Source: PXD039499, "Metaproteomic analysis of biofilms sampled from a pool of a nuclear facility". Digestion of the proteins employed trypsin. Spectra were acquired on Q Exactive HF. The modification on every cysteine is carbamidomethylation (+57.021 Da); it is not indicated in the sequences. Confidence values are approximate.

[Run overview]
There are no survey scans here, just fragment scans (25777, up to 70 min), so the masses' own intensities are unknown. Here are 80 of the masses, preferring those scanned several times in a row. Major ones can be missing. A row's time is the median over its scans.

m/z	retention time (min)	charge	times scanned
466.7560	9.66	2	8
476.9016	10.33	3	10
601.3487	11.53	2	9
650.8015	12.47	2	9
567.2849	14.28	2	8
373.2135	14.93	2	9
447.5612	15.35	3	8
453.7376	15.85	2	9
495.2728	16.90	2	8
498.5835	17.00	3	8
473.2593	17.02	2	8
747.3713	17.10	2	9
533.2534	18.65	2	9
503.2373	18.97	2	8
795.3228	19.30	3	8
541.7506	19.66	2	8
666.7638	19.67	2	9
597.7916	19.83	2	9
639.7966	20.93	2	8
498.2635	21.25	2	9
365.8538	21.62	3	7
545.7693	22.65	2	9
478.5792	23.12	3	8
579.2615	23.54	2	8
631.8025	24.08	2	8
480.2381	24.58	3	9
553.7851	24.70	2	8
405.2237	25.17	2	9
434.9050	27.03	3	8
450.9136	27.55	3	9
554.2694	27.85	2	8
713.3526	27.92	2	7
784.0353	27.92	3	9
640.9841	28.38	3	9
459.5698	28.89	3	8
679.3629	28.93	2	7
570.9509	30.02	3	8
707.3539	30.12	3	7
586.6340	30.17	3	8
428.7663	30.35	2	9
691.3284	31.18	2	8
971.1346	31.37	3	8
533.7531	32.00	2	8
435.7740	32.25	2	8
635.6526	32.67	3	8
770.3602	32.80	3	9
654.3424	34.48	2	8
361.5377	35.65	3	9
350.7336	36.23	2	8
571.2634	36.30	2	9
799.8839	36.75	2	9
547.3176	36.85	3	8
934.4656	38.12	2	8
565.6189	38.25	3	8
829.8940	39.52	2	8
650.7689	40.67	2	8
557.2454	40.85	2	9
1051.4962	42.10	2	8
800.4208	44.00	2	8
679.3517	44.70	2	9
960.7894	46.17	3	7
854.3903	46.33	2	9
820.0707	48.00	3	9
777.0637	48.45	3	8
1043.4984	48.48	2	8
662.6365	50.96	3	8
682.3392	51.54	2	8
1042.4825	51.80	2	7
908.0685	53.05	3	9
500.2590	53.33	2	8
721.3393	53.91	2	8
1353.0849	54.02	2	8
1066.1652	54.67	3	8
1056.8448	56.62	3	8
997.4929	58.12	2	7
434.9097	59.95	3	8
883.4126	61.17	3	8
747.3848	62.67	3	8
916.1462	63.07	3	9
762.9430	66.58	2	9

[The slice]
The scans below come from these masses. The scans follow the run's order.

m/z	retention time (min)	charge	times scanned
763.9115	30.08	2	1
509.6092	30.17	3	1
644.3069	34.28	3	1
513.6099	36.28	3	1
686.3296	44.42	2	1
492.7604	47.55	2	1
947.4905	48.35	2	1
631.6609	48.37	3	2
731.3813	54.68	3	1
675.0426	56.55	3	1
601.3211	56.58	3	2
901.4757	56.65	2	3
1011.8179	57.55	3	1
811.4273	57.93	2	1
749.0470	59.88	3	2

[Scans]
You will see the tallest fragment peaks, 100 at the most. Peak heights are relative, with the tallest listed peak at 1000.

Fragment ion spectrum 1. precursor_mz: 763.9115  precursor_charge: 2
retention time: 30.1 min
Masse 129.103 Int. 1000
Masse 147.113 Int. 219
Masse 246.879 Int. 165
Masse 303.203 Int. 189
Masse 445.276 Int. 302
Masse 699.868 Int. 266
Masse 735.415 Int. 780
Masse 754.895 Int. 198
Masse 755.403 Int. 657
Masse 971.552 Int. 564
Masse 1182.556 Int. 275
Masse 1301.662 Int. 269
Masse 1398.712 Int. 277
Fragment matches: 129.103 y1-H2O, 755.403 precursor-NH3++, 971.552 y10, 445.276 y5, 1398.712 y14, 1301.662 y13, 699.868 y14++, 147.113 y1, 754.895 precursor-H2O++, 303.203 y3
Matches:
- KPNTDGLNLEAAGVK [highly likely, 90%]

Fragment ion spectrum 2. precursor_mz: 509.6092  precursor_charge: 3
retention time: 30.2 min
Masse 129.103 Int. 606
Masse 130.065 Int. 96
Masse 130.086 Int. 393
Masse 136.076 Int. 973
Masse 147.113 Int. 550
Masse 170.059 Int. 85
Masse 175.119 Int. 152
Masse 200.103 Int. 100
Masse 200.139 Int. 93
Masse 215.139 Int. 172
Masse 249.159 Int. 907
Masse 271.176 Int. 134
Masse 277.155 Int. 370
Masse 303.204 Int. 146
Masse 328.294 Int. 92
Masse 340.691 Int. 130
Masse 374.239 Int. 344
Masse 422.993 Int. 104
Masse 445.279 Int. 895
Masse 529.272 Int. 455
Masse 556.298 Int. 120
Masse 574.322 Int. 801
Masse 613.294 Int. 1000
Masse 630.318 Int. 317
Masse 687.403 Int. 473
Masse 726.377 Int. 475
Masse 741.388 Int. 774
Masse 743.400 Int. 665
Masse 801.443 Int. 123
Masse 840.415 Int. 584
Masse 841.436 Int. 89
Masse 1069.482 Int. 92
Same neutral mass as scan 1, in a different charge state and at about the same time. Shared peaks include that scan's y1, y3 and y5.
Fragment matches: 613.294 b6, 445.279 y5, 574.322 y6, 129.103 y1-H2O, 840.415 b8, 147.113 y1, 726.377 b7, 687.403 y7, 130.086 y1-NH3, 374.239 y4, 303.204 y3, 801.443 y8, 556.298 y6-H2O, 200.103 internal AAG
Matches:
- KPNTDGLNLEAAGVK [almost certain, 99%]

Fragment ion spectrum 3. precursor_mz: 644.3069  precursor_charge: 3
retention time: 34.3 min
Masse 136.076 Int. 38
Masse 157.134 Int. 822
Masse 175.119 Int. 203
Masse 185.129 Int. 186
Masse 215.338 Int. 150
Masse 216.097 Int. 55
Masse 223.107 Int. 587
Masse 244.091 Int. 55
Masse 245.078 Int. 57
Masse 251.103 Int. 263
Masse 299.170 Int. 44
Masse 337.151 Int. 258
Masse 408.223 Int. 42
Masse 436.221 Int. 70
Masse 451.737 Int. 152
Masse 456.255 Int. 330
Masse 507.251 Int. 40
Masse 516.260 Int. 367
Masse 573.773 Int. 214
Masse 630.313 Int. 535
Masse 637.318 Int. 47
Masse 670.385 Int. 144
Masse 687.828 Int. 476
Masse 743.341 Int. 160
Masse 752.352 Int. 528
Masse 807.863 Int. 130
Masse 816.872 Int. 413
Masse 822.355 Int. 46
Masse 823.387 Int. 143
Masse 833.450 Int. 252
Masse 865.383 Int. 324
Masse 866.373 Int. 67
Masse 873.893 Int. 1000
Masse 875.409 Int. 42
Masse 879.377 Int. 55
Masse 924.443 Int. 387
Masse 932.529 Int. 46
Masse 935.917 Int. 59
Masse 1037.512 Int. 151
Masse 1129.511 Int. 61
Fragment matches: 873.893 y14++, 157.134 a2, 630.313 y10++, 752.352 y12++, 687.828 y11++, 816.872 y13++, 516.260 y8++, 865.383 y14-NH3++, 573.773 y9++, 175.119 y1, 185.129 b2, 743.341 y12-H2O++, 451.737 y7++, 807.863 y13-H2O++, 1129.511 y9-NH3, 245.078 internal ED, 216.097 internal NE-CO, 244.091 internal NE, 299.170 b3, 507.251 y8-H2O++
Matches:
- ALNEEDLDEAEIERER [almost certain, 99%]

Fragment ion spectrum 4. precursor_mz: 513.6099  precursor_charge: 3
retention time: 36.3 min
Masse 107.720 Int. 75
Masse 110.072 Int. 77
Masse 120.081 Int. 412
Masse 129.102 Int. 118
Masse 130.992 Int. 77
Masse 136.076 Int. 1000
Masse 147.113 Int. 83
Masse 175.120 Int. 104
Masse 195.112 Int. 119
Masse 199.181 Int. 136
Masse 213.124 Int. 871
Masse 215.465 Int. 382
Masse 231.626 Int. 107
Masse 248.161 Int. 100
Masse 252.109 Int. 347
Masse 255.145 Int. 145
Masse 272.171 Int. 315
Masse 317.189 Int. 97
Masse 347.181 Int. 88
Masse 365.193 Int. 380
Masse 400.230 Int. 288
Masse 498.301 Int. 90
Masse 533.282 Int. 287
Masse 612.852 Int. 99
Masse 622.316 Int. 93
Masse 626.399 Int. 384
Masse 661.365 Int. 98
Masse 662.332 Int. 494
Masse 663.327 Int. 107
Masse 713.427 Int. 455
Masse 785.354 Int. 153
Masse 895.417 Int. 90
Fragment matches: 136.076 imm(Y), 662.332 b6, 713.427 y6, 626.399 y5, 365.193 b3, 252.109 b2, 272.171 y2, 400.230 y3, 533.282 b5, 255.145 y2-NH3, 231.626 b4++, 175.120 y1, 347.181 b3-H2O, 110.072 imm(H)
Matches:
- HNLPAEYSIIQPR via the M+1 peak [almost certain, 99%]

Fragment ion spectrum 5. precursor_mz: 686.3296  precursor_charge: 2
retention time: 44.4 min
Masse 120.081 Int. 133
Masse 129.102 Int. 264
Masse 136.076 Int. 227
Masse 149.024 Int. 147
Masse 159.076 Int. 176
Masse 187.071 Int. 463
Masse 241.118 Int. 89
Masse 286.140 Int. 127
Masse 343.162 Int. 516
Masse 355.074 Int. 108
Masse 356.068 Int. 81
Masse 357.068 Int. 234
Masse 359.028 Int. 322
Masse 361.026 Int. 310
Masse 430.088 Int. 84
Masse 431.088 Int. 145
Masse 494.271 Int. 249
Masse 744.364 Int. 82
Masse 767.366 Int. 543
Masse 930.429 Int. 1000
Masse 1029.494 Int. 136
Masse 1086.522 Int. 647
Fragment matches: 930.429 y8, 1086.522 y10, 767.366 y7, 343.162 b4, 187.071 b2, 494.271 y4, 136.076 imm(Y), 159.076 a2, 1029.494 y9, 120.081 imm(F), 286.140 b3
Matches:
- DAVGVYGTDFATR [almost certain, 99%]

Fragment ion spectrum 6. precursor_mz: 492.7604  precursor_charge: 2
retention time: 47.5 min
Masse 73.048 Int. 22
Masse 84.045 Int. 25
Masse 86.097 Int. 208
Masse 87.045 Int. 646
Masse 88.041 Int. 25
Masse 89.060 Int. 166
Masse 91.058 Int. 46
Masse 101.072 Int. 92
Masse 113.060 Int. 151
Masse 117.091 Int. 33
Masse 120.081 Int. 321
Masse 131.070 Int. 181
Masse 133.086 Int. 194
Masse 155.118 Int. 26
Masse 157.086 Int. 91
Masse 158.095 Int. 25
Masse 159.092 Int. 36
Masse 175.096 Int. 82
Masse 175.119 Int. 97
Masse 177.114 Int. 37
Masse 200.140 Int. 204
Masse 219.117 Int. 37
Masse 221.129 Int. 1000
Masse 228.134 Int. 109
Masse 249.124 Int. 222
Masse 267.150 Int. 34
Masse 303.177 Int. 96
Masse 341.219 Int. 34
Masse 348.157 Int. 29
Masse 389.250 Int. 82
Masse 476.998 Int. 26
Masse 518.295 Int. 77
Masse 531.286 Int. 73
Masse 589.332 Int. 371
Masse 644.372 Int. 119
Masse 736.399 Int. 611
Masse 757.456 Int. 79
Fragment matches: 221.129 a2, 736.399 y6, 589.332 y5, 120.081 imm(F), 249.124 b2, 86.097 imm(L/I), 175.119 y1, 389.250 y3, 518.295 y4, 348.157 internal FAE, 158.095 y1-NH3, 84.045 imm(E-H2O)
Matches:
- TFFAELTR [almost certain, 99%]

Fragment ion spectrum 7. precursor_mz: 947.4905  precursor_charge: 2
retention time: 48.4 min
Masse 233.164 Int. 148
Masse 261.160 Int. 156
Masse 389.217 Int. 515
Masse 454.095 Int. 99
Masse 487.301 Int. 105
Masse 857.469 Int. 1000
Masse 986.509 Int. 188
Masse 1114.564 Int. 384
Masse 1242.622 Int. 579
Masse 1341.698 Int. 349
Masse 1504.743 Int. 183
Fragment matches: 857.469 y8, 1242.622 y11, 389.217 b3, 1114.564 y10, 1341.698 y12, 986.509 y9, 1504.743 y13, 261.160 b2, 233.164 a2, 487.301 y4
Matches:
- FIQYVQQEPMAAAQLR via the M+1 peak [almost certain, 99%]

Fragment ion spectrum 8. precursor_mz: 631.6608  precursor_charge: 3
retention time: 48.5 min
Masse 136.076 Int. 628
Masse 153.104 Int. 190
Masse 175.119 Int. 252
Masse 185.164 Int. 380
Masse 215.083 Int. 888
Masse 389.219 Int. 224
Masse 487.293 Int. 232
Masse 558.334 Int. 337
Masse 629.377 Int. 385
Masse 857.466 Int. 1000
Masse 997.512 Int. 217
Fragment matches: 857.466 y8, 136.076 imm(Y), 629.377 y6, 558.334 y5, 175.119 y1, 487.293 y4, 389.219 b3
Matches:
- FIQYVQQEPMAAAQLR [highly likely, 90%]

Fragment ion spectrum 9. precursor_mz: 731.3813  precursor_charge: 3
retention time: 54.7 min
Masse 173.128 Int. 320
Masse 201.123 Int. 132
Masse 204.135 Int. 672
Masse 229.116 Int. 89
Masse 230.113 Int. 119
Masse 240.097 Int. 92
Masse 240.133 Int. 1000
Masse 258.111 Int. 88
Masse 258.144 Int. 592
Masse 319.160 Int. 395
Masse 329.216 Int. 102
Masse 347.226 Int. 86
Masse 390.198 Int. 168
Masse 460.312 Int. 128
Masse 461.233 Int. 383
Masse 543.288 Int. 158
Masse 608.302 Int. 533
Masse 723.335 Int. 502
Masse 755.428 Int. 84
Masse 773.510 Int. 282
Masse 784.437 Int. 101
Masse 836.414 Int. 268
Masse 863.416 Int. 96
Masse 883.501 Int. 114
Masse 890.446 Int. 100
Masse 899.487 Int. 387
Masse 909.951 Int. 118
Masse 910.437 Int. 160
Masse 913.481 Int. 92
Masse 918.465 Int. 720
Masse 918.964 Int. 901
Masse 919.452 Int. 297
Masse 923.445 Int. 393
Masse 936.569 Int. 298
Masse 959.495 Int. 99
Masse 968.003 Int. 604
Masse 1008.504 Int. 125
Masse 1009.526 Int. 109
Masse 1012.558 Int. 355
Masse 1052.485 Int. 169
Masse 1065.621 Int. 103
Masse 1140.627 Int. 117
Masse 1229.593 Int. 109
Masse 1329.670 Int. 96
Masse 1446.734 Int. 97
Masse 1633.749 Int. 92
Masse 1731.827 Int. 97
Fragment matches: 240.133 b3-H2O, 918.964 y17++ iso1, 918.465 y17++, 204.135 y2, 968.003 y18++, 258.144 b3, 608.302 y6, 723.335 y7, 319.160 y3, 923.445 y9, 899.487 b9, 461.233 y5, 173.128 internal SI-CO, 836.414 y8, 1052.485 y10, 390.198 y4, 201.123 internal SI, 909.951 y17-NH3++, 1140.627 b11, 959.495 y18-NH3++, 229.116 internal LD
Matches:
- GSIVGTRLDLQESLDFAADGK [almost certain, 99%]

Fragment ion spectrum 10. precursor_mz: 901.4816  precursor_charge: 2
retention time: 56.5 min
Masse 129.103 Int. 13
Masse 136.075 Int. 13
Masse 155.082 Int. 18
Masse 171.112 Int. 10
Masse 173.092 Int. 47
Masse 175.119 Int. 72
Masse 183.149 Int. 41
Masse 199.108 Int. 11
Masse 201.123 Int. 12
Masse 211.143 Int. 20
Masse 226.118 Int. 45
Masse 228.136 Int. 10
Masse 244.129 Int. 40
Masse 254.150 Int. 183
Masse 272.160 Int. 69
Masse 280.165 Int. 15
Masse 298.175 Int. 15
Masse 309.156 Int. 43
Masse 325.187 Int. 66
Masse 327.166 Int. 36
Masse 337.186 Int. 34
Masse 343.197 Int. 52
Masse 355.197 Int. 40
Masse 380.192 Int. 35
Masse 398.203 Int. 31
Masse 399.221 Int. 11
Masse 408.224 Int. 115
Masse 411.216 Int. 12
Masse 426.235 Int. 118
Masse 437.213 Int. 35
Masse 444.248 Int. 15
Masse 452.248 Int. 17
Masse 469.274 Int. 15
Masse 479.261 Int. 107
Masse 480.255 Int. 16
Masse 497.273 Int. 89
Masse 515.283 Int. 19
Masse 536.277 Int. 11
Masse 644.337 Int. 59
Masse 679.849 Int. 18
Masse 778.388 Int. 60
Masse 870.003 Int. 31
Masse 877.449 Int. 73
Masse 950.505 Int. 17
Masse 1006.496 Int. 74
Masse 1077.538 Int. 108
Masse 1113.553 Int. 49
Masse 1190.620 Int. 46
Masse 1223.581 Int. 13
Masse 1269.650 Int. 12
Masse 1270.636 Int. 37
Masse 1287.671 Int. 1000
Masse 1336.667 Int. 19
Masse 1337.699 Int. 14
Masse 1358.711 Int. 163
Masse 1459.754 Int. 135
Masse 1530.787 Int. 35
Fragment matches: 1287.671 y11, 254.150 b3-H2O, 1358.711 y12, 1459.754 y13, 426.235 b5-H2O, 1077.538 y9, 497.273 b6-H2O, 1006.496 y8, 877.449 y7, 175.119 y1, 272.160 b3, 325.187 b4-H2O, 778.388 y6, 644.337 y11++, 343.197 b4, 173.092 b2, 1190.620 y10, 226.118 internal ATA-H2O, 183.149 internal PL-CO, 244.129 internal ATA, 1270.636 y11-NH3, 1530.787 y14, 437.213 y3, 211.143 internal PL, 515.283 b6, 679.849 y12++, 155.082 b2-H2O, 444.248 b5, 1269.650 y11-H2O, 201.123 internal TV, 536.277 y4, 171.112 internal VA, 228.136 internal QV
Matches:
- ATVATAPLAEVNQVFDR [highly likely, 90%]

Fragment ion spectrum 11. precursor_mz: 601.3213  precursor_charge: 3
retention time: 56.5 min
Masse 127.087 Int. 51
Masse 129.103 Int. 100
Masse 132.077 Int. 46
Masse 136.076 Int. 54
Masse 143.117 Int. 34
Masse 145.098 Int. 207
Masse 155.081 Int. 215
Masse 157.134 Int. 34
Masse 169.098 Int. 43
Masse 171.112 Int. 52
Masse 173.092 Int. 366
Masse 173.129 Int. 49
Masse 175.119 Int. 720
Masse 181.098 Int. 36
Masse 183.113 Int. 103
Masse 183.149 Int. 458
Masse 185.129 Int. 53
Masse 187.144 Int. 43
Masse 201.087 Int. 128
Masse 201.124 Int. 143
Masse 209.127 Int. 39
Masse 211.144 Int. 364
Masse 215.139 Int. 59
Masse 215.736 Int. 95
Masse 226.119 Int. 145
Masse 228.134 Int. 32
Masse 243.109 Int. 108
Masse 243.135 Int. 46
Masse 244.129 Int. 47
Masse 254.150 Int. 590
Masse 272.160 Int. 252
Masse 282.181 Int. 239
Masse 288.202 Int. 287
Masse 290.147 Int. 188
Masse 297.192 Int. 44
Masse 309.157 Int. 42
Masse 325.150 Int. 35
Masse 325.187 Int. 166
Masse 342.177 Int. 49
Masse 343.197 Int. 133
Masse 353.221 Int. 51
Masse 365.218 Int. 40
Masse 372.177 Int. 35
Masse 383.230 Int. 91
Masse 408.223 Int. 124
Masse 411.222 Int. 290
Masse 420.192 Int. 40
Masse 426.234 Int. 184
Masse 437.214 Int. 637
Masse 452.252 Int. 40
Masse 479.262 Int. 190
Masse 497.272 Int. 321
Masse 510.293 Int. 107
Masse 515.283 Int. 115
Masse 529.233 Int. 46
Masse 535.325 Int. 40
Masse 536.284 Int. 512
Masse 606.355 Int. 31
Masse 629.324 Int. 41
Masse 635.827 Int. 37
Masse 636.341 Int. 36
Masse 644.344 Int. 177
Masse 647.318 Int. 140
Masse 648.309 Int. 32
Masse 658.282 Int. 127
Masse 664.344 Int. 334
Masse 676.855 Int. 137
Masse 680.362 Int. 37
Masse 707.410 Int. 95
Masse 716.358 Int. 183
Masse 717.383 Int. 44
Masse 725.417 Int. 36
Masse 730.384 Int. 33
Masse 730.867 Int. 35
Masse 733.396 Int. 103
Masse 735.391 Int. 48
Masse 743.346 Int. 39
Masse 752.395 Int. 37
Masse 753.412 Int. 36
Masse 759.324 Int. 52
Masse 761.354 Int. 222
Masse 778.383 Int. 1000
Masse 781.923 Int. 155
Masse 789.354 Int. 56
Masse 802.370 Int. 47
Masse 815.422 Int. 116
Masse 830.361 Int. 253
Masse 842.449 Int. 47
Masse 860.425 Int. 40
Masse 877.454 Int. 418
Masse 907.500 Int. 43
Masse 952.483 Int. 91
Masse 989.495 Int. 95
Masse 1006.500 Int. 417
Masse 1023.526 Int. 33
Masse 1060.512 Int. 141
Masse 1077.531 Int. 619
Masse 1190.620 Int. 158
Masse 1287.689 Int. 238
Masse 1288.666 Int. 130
Same neutral mass as scan 10, at another charge and at about the same time. The peaks in common include that scan's y4, y6, y7, y8, y9, y10, y11 and y11++.
Fragment matches: 778.383 y6, 175.119 y1, 437.214 y3, 1077.531 y9, 254.150 b3-H2O, 536.284 y4, 183.149 internal PL-CO, 877.454 y7, 1006.500 y8, 173.092 b2, 211.144 internal PL, 664.344 y5, 497.272 b6-H2O, 411.222 internal PLAE, 272.160 b3, 282.181 internal APL, 1287.689 y11, 761.354 y6-NH3, 155.081 b2-H2O, 145.098 a2, 290.147 y2, 426.234 b5-H2O, 644.344 y11++, 325.187 b4-H2O, 1190.620 y10, 226.119 internal ATA-H2O, 201.124 internal TV, 1060.512 y9-NH3, 647.318 y5-NH3, 343.197 b4, 201.087 internal AE, 815.422 y15++, 515.283 b6, 243.109 internal NQ, 510.293 internal PLAEV, 183.113 internal TV-H2O, 707.410 b8-H2O, 383.230 internal TAPL, 185.129 internal LA, 171.112 internal VA, 353.221 internal APLA, 342.177 internal VNQ, 173.129 internal TV-CO, 244.129 internal ATA, 169.098 internal AP, 907.500 b10-H2O, 420.192 y3-NH3, 860.425 y7-NH3, 635.827 y11-NH3++, 725.417 b8, 143.117 internal VA-CO, 157.134 internal LA-CO, 730.384 y13++, 228.134 internal QV
Matches:
- ATVATAPLAEVNQVFDR [almost certain, 99%]

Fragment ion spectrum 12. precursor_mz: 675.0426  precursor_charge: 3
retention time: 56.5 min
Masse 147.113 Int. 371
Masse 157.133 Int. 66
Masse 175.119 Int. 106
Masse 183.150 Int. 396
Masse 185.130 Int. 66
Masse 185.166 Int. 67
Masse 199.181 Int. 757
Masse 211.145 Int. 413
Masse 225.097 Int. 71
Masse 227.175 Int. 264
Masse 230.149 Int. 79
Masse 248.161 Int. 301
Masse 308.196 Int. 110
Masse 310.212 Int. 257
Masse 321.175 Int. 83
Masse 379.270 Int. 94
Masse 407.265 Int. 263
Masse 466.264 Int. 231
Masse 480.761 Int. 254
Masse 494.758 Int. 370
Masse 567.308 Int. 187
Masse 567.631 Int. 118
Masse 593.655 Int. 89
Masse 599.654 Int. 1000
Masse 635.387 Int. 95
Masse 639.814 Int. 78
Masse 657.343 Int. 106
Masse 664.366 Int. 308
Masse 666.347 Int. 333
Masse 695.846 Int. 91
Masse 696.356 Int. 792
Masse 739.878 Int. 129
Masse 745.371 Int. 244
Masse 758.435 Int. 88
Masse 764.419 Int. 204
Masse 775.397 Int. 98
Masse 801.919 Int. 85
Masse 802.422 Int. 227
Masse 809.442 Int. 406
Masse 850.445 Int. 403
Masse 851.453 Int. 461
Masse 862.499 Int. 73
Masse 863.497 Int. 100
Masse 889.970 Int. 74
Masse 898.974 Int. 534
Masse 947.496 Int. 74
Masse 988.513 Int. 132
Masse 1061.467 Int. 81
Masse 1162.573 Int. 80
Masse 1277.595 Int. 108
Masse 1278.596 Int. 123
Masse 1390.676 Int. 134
Fragment matches: 599.654 y16+++, 696.356 y6, 199.181 a2, 898.974 y16++, 211.145 internal LP, 809.442 y7, 850.445 y15++, 183.150 internal LP-CO, 147.113 y1, 248.161 y2, 227.175 b2, 407.265 internal PPLV, 310.212 internal PLV, 745.371 y13++, 466.264 y4, 1390.676 y12, 1278.596 y11 iso1, 308.196 internal LPP, 1277.595 y11, 695.846 y12++, 801.919 y14++, 1162.573 y10, 230.149 y2-H2O, 889.970 y16-H2O++, 225.097 internal SH
Matches:
- ILPPLVIDESHITEFATK [almost certain, 99%]
Apparently also in the isolation window: FHTNEVFGEVVVPFVSSK (3+, m/z 674.68): 321.175 y3, 664.366 y6, 862.499 y8, 1061.467 b9

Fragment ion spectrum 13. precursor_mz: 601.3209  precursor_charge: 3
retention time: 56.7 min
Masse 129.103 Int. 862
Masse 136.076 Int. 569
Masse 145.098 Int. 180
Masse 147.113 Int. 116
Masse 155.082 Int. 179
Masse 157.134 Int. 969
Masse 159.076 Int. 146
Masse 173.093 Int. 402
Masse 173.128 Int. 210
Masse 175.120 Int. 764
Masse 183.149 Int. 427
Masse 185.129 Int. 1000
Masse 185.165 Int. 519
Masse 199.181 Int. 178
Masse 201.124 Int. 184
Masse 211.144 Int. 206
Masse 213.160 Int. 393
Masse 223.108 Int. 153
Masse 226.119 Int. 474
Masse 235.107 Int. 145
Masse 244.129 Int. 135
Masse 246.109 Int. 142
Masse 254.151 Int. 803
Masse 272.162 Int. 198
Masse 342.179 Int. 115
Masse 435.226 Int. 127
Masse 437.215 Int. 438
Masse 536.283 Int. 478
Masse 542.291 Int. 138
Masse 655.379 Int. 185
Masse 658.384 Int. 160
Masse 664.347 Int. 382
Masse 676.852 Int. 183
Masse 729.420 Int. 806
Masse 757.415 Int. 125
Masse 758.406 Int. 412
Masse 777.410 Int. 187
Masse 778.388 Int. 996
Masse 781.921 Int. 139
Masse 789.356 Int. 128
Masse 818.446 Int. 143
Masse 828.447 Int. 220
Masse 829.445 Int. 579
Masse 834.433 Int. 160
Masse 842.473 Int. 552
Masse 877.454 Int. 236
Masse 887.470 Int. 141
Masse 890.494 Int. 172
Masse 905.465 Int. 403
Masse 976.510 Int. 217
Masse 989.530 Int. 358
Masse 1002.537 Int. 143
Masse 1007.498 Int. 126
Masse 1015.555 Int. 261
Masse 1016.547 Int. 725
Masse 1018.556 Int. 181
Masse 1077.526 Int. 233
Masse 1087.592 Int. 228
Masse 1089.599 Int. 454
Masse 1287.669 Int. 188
Same precursor as scan 11 and at about the same time. Shared peaks include that scan's y1, y3, y4, y5, y6, y7, y9 and y11.
Fragment matches: 778.388 y6, 254.151 b3-H2O, 175.120 y1, 536.283 y4, 226.119 internal ATA-H2O, 437.215 y3, 173.093 b2, 664.347 y5, 877.454 y7, 1077.526 y9, 272.162 b3, 1287.669 y11, 145.098 a2, 155.082 b2-H2O, 244.129 internal ATA, 342.179 internal VNQ
Matches:
- ATVATAPLAEVNQVFDR [almost certain, 99%]

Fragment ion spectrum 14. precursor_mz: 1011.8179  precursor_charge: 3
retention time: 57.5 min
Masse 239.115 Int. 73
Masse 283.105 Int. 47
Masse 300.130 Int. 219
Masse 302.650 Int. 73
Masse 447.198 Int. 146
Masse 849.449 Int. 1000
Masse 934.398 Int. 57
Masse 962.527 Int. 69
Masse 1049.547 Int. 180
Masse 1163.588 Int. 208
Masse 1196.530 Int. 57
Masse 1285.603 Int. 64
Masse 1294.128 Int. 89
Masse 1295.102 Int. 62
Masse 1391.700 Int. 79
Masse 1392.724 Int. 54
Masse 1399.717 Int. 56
Fragment matches: 849.449 y7, 300.130 b3, 1163.588 y10, 1049.547 y9, 447.198 b4, 1294.128 y23++, 1391.700 y12, 962.527 y8, 1285.603 y23-NH3++, 283.105 b3-NH3
Matches:
- NANFPLNDDGHNAYVDLNSIPFSTIER [highly likely, 90%]

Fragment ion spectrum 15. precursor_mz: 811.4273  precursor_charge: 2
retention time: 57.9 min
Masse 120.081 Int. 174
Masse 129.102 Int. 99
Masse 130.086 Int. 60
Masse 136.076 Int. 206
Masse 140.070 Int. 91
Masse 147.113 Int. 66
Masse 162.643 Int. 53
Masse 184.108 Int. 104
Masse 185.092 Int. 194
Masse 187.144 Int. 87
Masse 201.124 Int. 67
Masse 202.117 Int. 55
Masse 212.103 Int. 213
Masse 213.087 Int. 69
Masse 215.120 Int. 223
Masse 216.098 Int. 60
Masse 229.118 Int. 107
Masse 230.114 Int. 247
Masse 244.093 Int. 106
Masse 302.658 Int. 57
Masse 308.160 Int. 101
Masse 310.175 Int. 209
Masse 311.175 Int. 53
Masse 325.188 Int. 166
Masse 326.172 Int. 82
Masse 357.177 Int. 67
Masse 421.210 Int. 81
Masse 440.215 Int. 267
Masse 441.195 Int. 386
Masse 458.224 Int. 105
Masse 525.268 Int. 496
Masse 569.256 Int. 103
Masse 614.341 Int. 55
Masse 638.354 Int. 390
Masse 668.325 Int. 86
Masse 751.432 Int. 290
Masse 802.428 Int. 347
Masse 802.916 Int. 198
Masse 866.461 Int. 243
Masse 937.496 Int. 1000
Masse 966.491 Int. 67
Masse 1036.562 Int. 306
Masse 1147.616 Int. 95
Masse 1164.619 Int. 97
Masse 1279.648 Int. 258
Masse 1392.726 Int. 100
Fragment matches: 937.496 y8, 525.268 y4, 638.354 y5, 441.195 b4-NH3, 802.428 precursor-H2O++, 1036.562 y9, 751.432 y6, 440.215 b4-H2O, 1279.648 y11, 230.114 b2, 866.461 y7, 212.103 b2-H2O, 310.175 y2, 136.076 imm(Y), 802.916 precursor-NH3++, 325.188 b3-H2O, 229.118 internal LD, 244.093 internal DQ, 458.224 b4, 569.256 b5-NH3, 1392.726 y12, 129.102 y1-H2O, 1164.619 y10, 668.325 b6-NH3, 326.172 b3-NH3, 421.210 y3-NH3, 213.087 b2-NH3, 201.124 internal LS, 966.491 b9-H2O, 357.177 internal LDQ, 147.113 y1, 216.098 internal SQ, 130.086 y1-NH3, 202.117 a2
Matches:
- QTLDQVADILSQYK [almost certain, 99%]

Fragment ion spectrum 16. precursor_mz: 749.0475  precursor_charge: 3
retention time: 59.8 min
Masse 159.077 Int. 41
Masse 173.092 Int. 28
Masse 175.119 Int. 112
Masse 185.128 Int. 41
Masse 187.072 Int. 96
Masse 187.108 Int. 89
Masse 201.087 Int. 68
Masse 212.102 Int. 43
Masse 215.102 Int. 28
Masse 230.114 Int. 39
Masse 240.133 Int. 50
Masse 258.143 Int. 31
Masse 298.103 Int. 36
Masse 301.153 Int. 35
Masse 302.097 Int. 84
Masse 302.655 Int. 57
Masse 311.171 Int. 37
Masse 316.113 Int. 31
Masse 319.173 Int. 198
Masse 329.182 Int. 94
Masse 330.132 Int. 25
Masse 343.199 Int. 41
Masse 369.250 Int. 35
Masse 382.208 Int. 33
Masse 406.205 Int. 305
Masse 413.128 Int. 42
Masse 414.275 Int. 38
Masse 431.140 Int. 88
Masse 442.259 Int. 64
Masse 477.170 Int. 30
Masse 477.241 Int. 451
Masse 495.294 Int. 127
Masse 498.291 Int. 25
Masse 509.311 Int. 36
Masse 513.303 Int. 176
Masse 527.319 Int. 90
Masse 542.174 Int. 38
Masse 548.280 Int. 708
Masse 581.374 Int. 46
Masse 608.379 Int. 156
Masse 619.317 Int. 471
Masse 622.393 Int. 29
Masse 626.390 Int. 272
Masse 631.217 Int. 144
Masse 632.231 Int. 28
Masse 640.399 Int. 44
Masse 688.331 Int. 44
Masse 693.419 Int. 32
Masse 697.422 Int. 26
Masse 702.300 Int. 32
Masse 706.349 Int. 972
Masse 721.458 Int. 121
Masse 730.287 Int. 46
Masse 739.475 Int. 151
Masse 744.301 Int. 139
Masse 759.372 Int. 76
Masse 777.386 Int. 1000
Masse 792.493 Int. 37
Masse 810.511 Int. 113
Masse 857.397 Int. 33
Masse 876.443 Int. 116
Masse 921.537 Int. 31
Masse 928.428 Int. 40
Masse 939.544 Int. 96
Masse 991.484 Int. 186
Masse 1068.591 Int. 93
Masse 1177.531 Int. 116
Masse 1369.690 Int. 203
Fragment matches: 777.386 y9, 706.349 y8, 548.280 y6, 619.317 y7, 477.241 y5, 406.205 y4, 626.390 b7, 1369.690 b14, 319.173 y3, 991.484 y11, 513.303 b6, 608.379 b7-H2O, 739.475 b8, 495.294 b6-H2O, 721.458 b8-H2O, 876.443 y10, 1177.531 y13, 810.511 b9, 175.119 y1, 939.544 b10, 187.072 internal EG, 329.182 b4, 1068.591 b11, 187.108 internal DV-CO, 431.140 internal EGED, 302.097 internal GED, 759.372 y9-H2O, 201.087 internal AE, 442.259 b5, 240.133 b3-H2O, 688.331 y8-H2O, 212.102 internal GTA-H2O, 159.077 internal GT, 343.199 internal GTAI, 185.128 internal AI, 230.114 internal GTA, 792.493 b9-H2O, 311.171 b4-H2O, 298.103 internal EEG-H2O, 301.153 y7-H2O++, 369.250 internal AIAL, 316.113 internal EEG, 921.537 b10-H2O, 258.143 b3, 215.102 internal DV, 173.092 internal TA, 330.132 internal AEE
Matches:
- VGTAIALLAEEGEDVASAAASGSR [almost certain, 99%]

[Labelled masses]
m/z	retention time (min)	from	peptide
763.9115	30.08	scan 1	KPNTDGLNLEAAGVK
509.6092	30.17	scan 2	KPNTDGLNLEAAGVK
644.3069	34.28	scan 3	ALNEEDLDEAEIERER
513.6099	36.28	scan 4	HNLPAEYSIIQPR via the M+1 peak
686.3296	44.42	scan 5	DAVGVYGTDFATR
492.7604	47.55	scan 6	TFFAELTR
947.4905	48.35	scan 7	FIQYVQQEPMAAAQLR via the M+1 peak
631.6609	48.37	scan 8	FIQYVQQEPMAAAQLR
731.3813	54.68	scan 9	GSIVGTRLDLQESLDFAADGK
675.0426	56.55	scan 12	ILPPLVIDESHITEFATK
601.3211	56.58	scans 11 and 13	ATVATAPLAEVNQVFDR
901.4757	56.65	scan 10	ATVATAPLAEVNQVFDR
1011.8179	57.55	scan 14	NANFPLNDDGHNAYVDLNSIPFSTIER
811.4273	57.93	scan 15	QTLDQVADILSQYK
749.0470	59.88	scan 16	VGTAIALLAEEGEDVASAAASGSR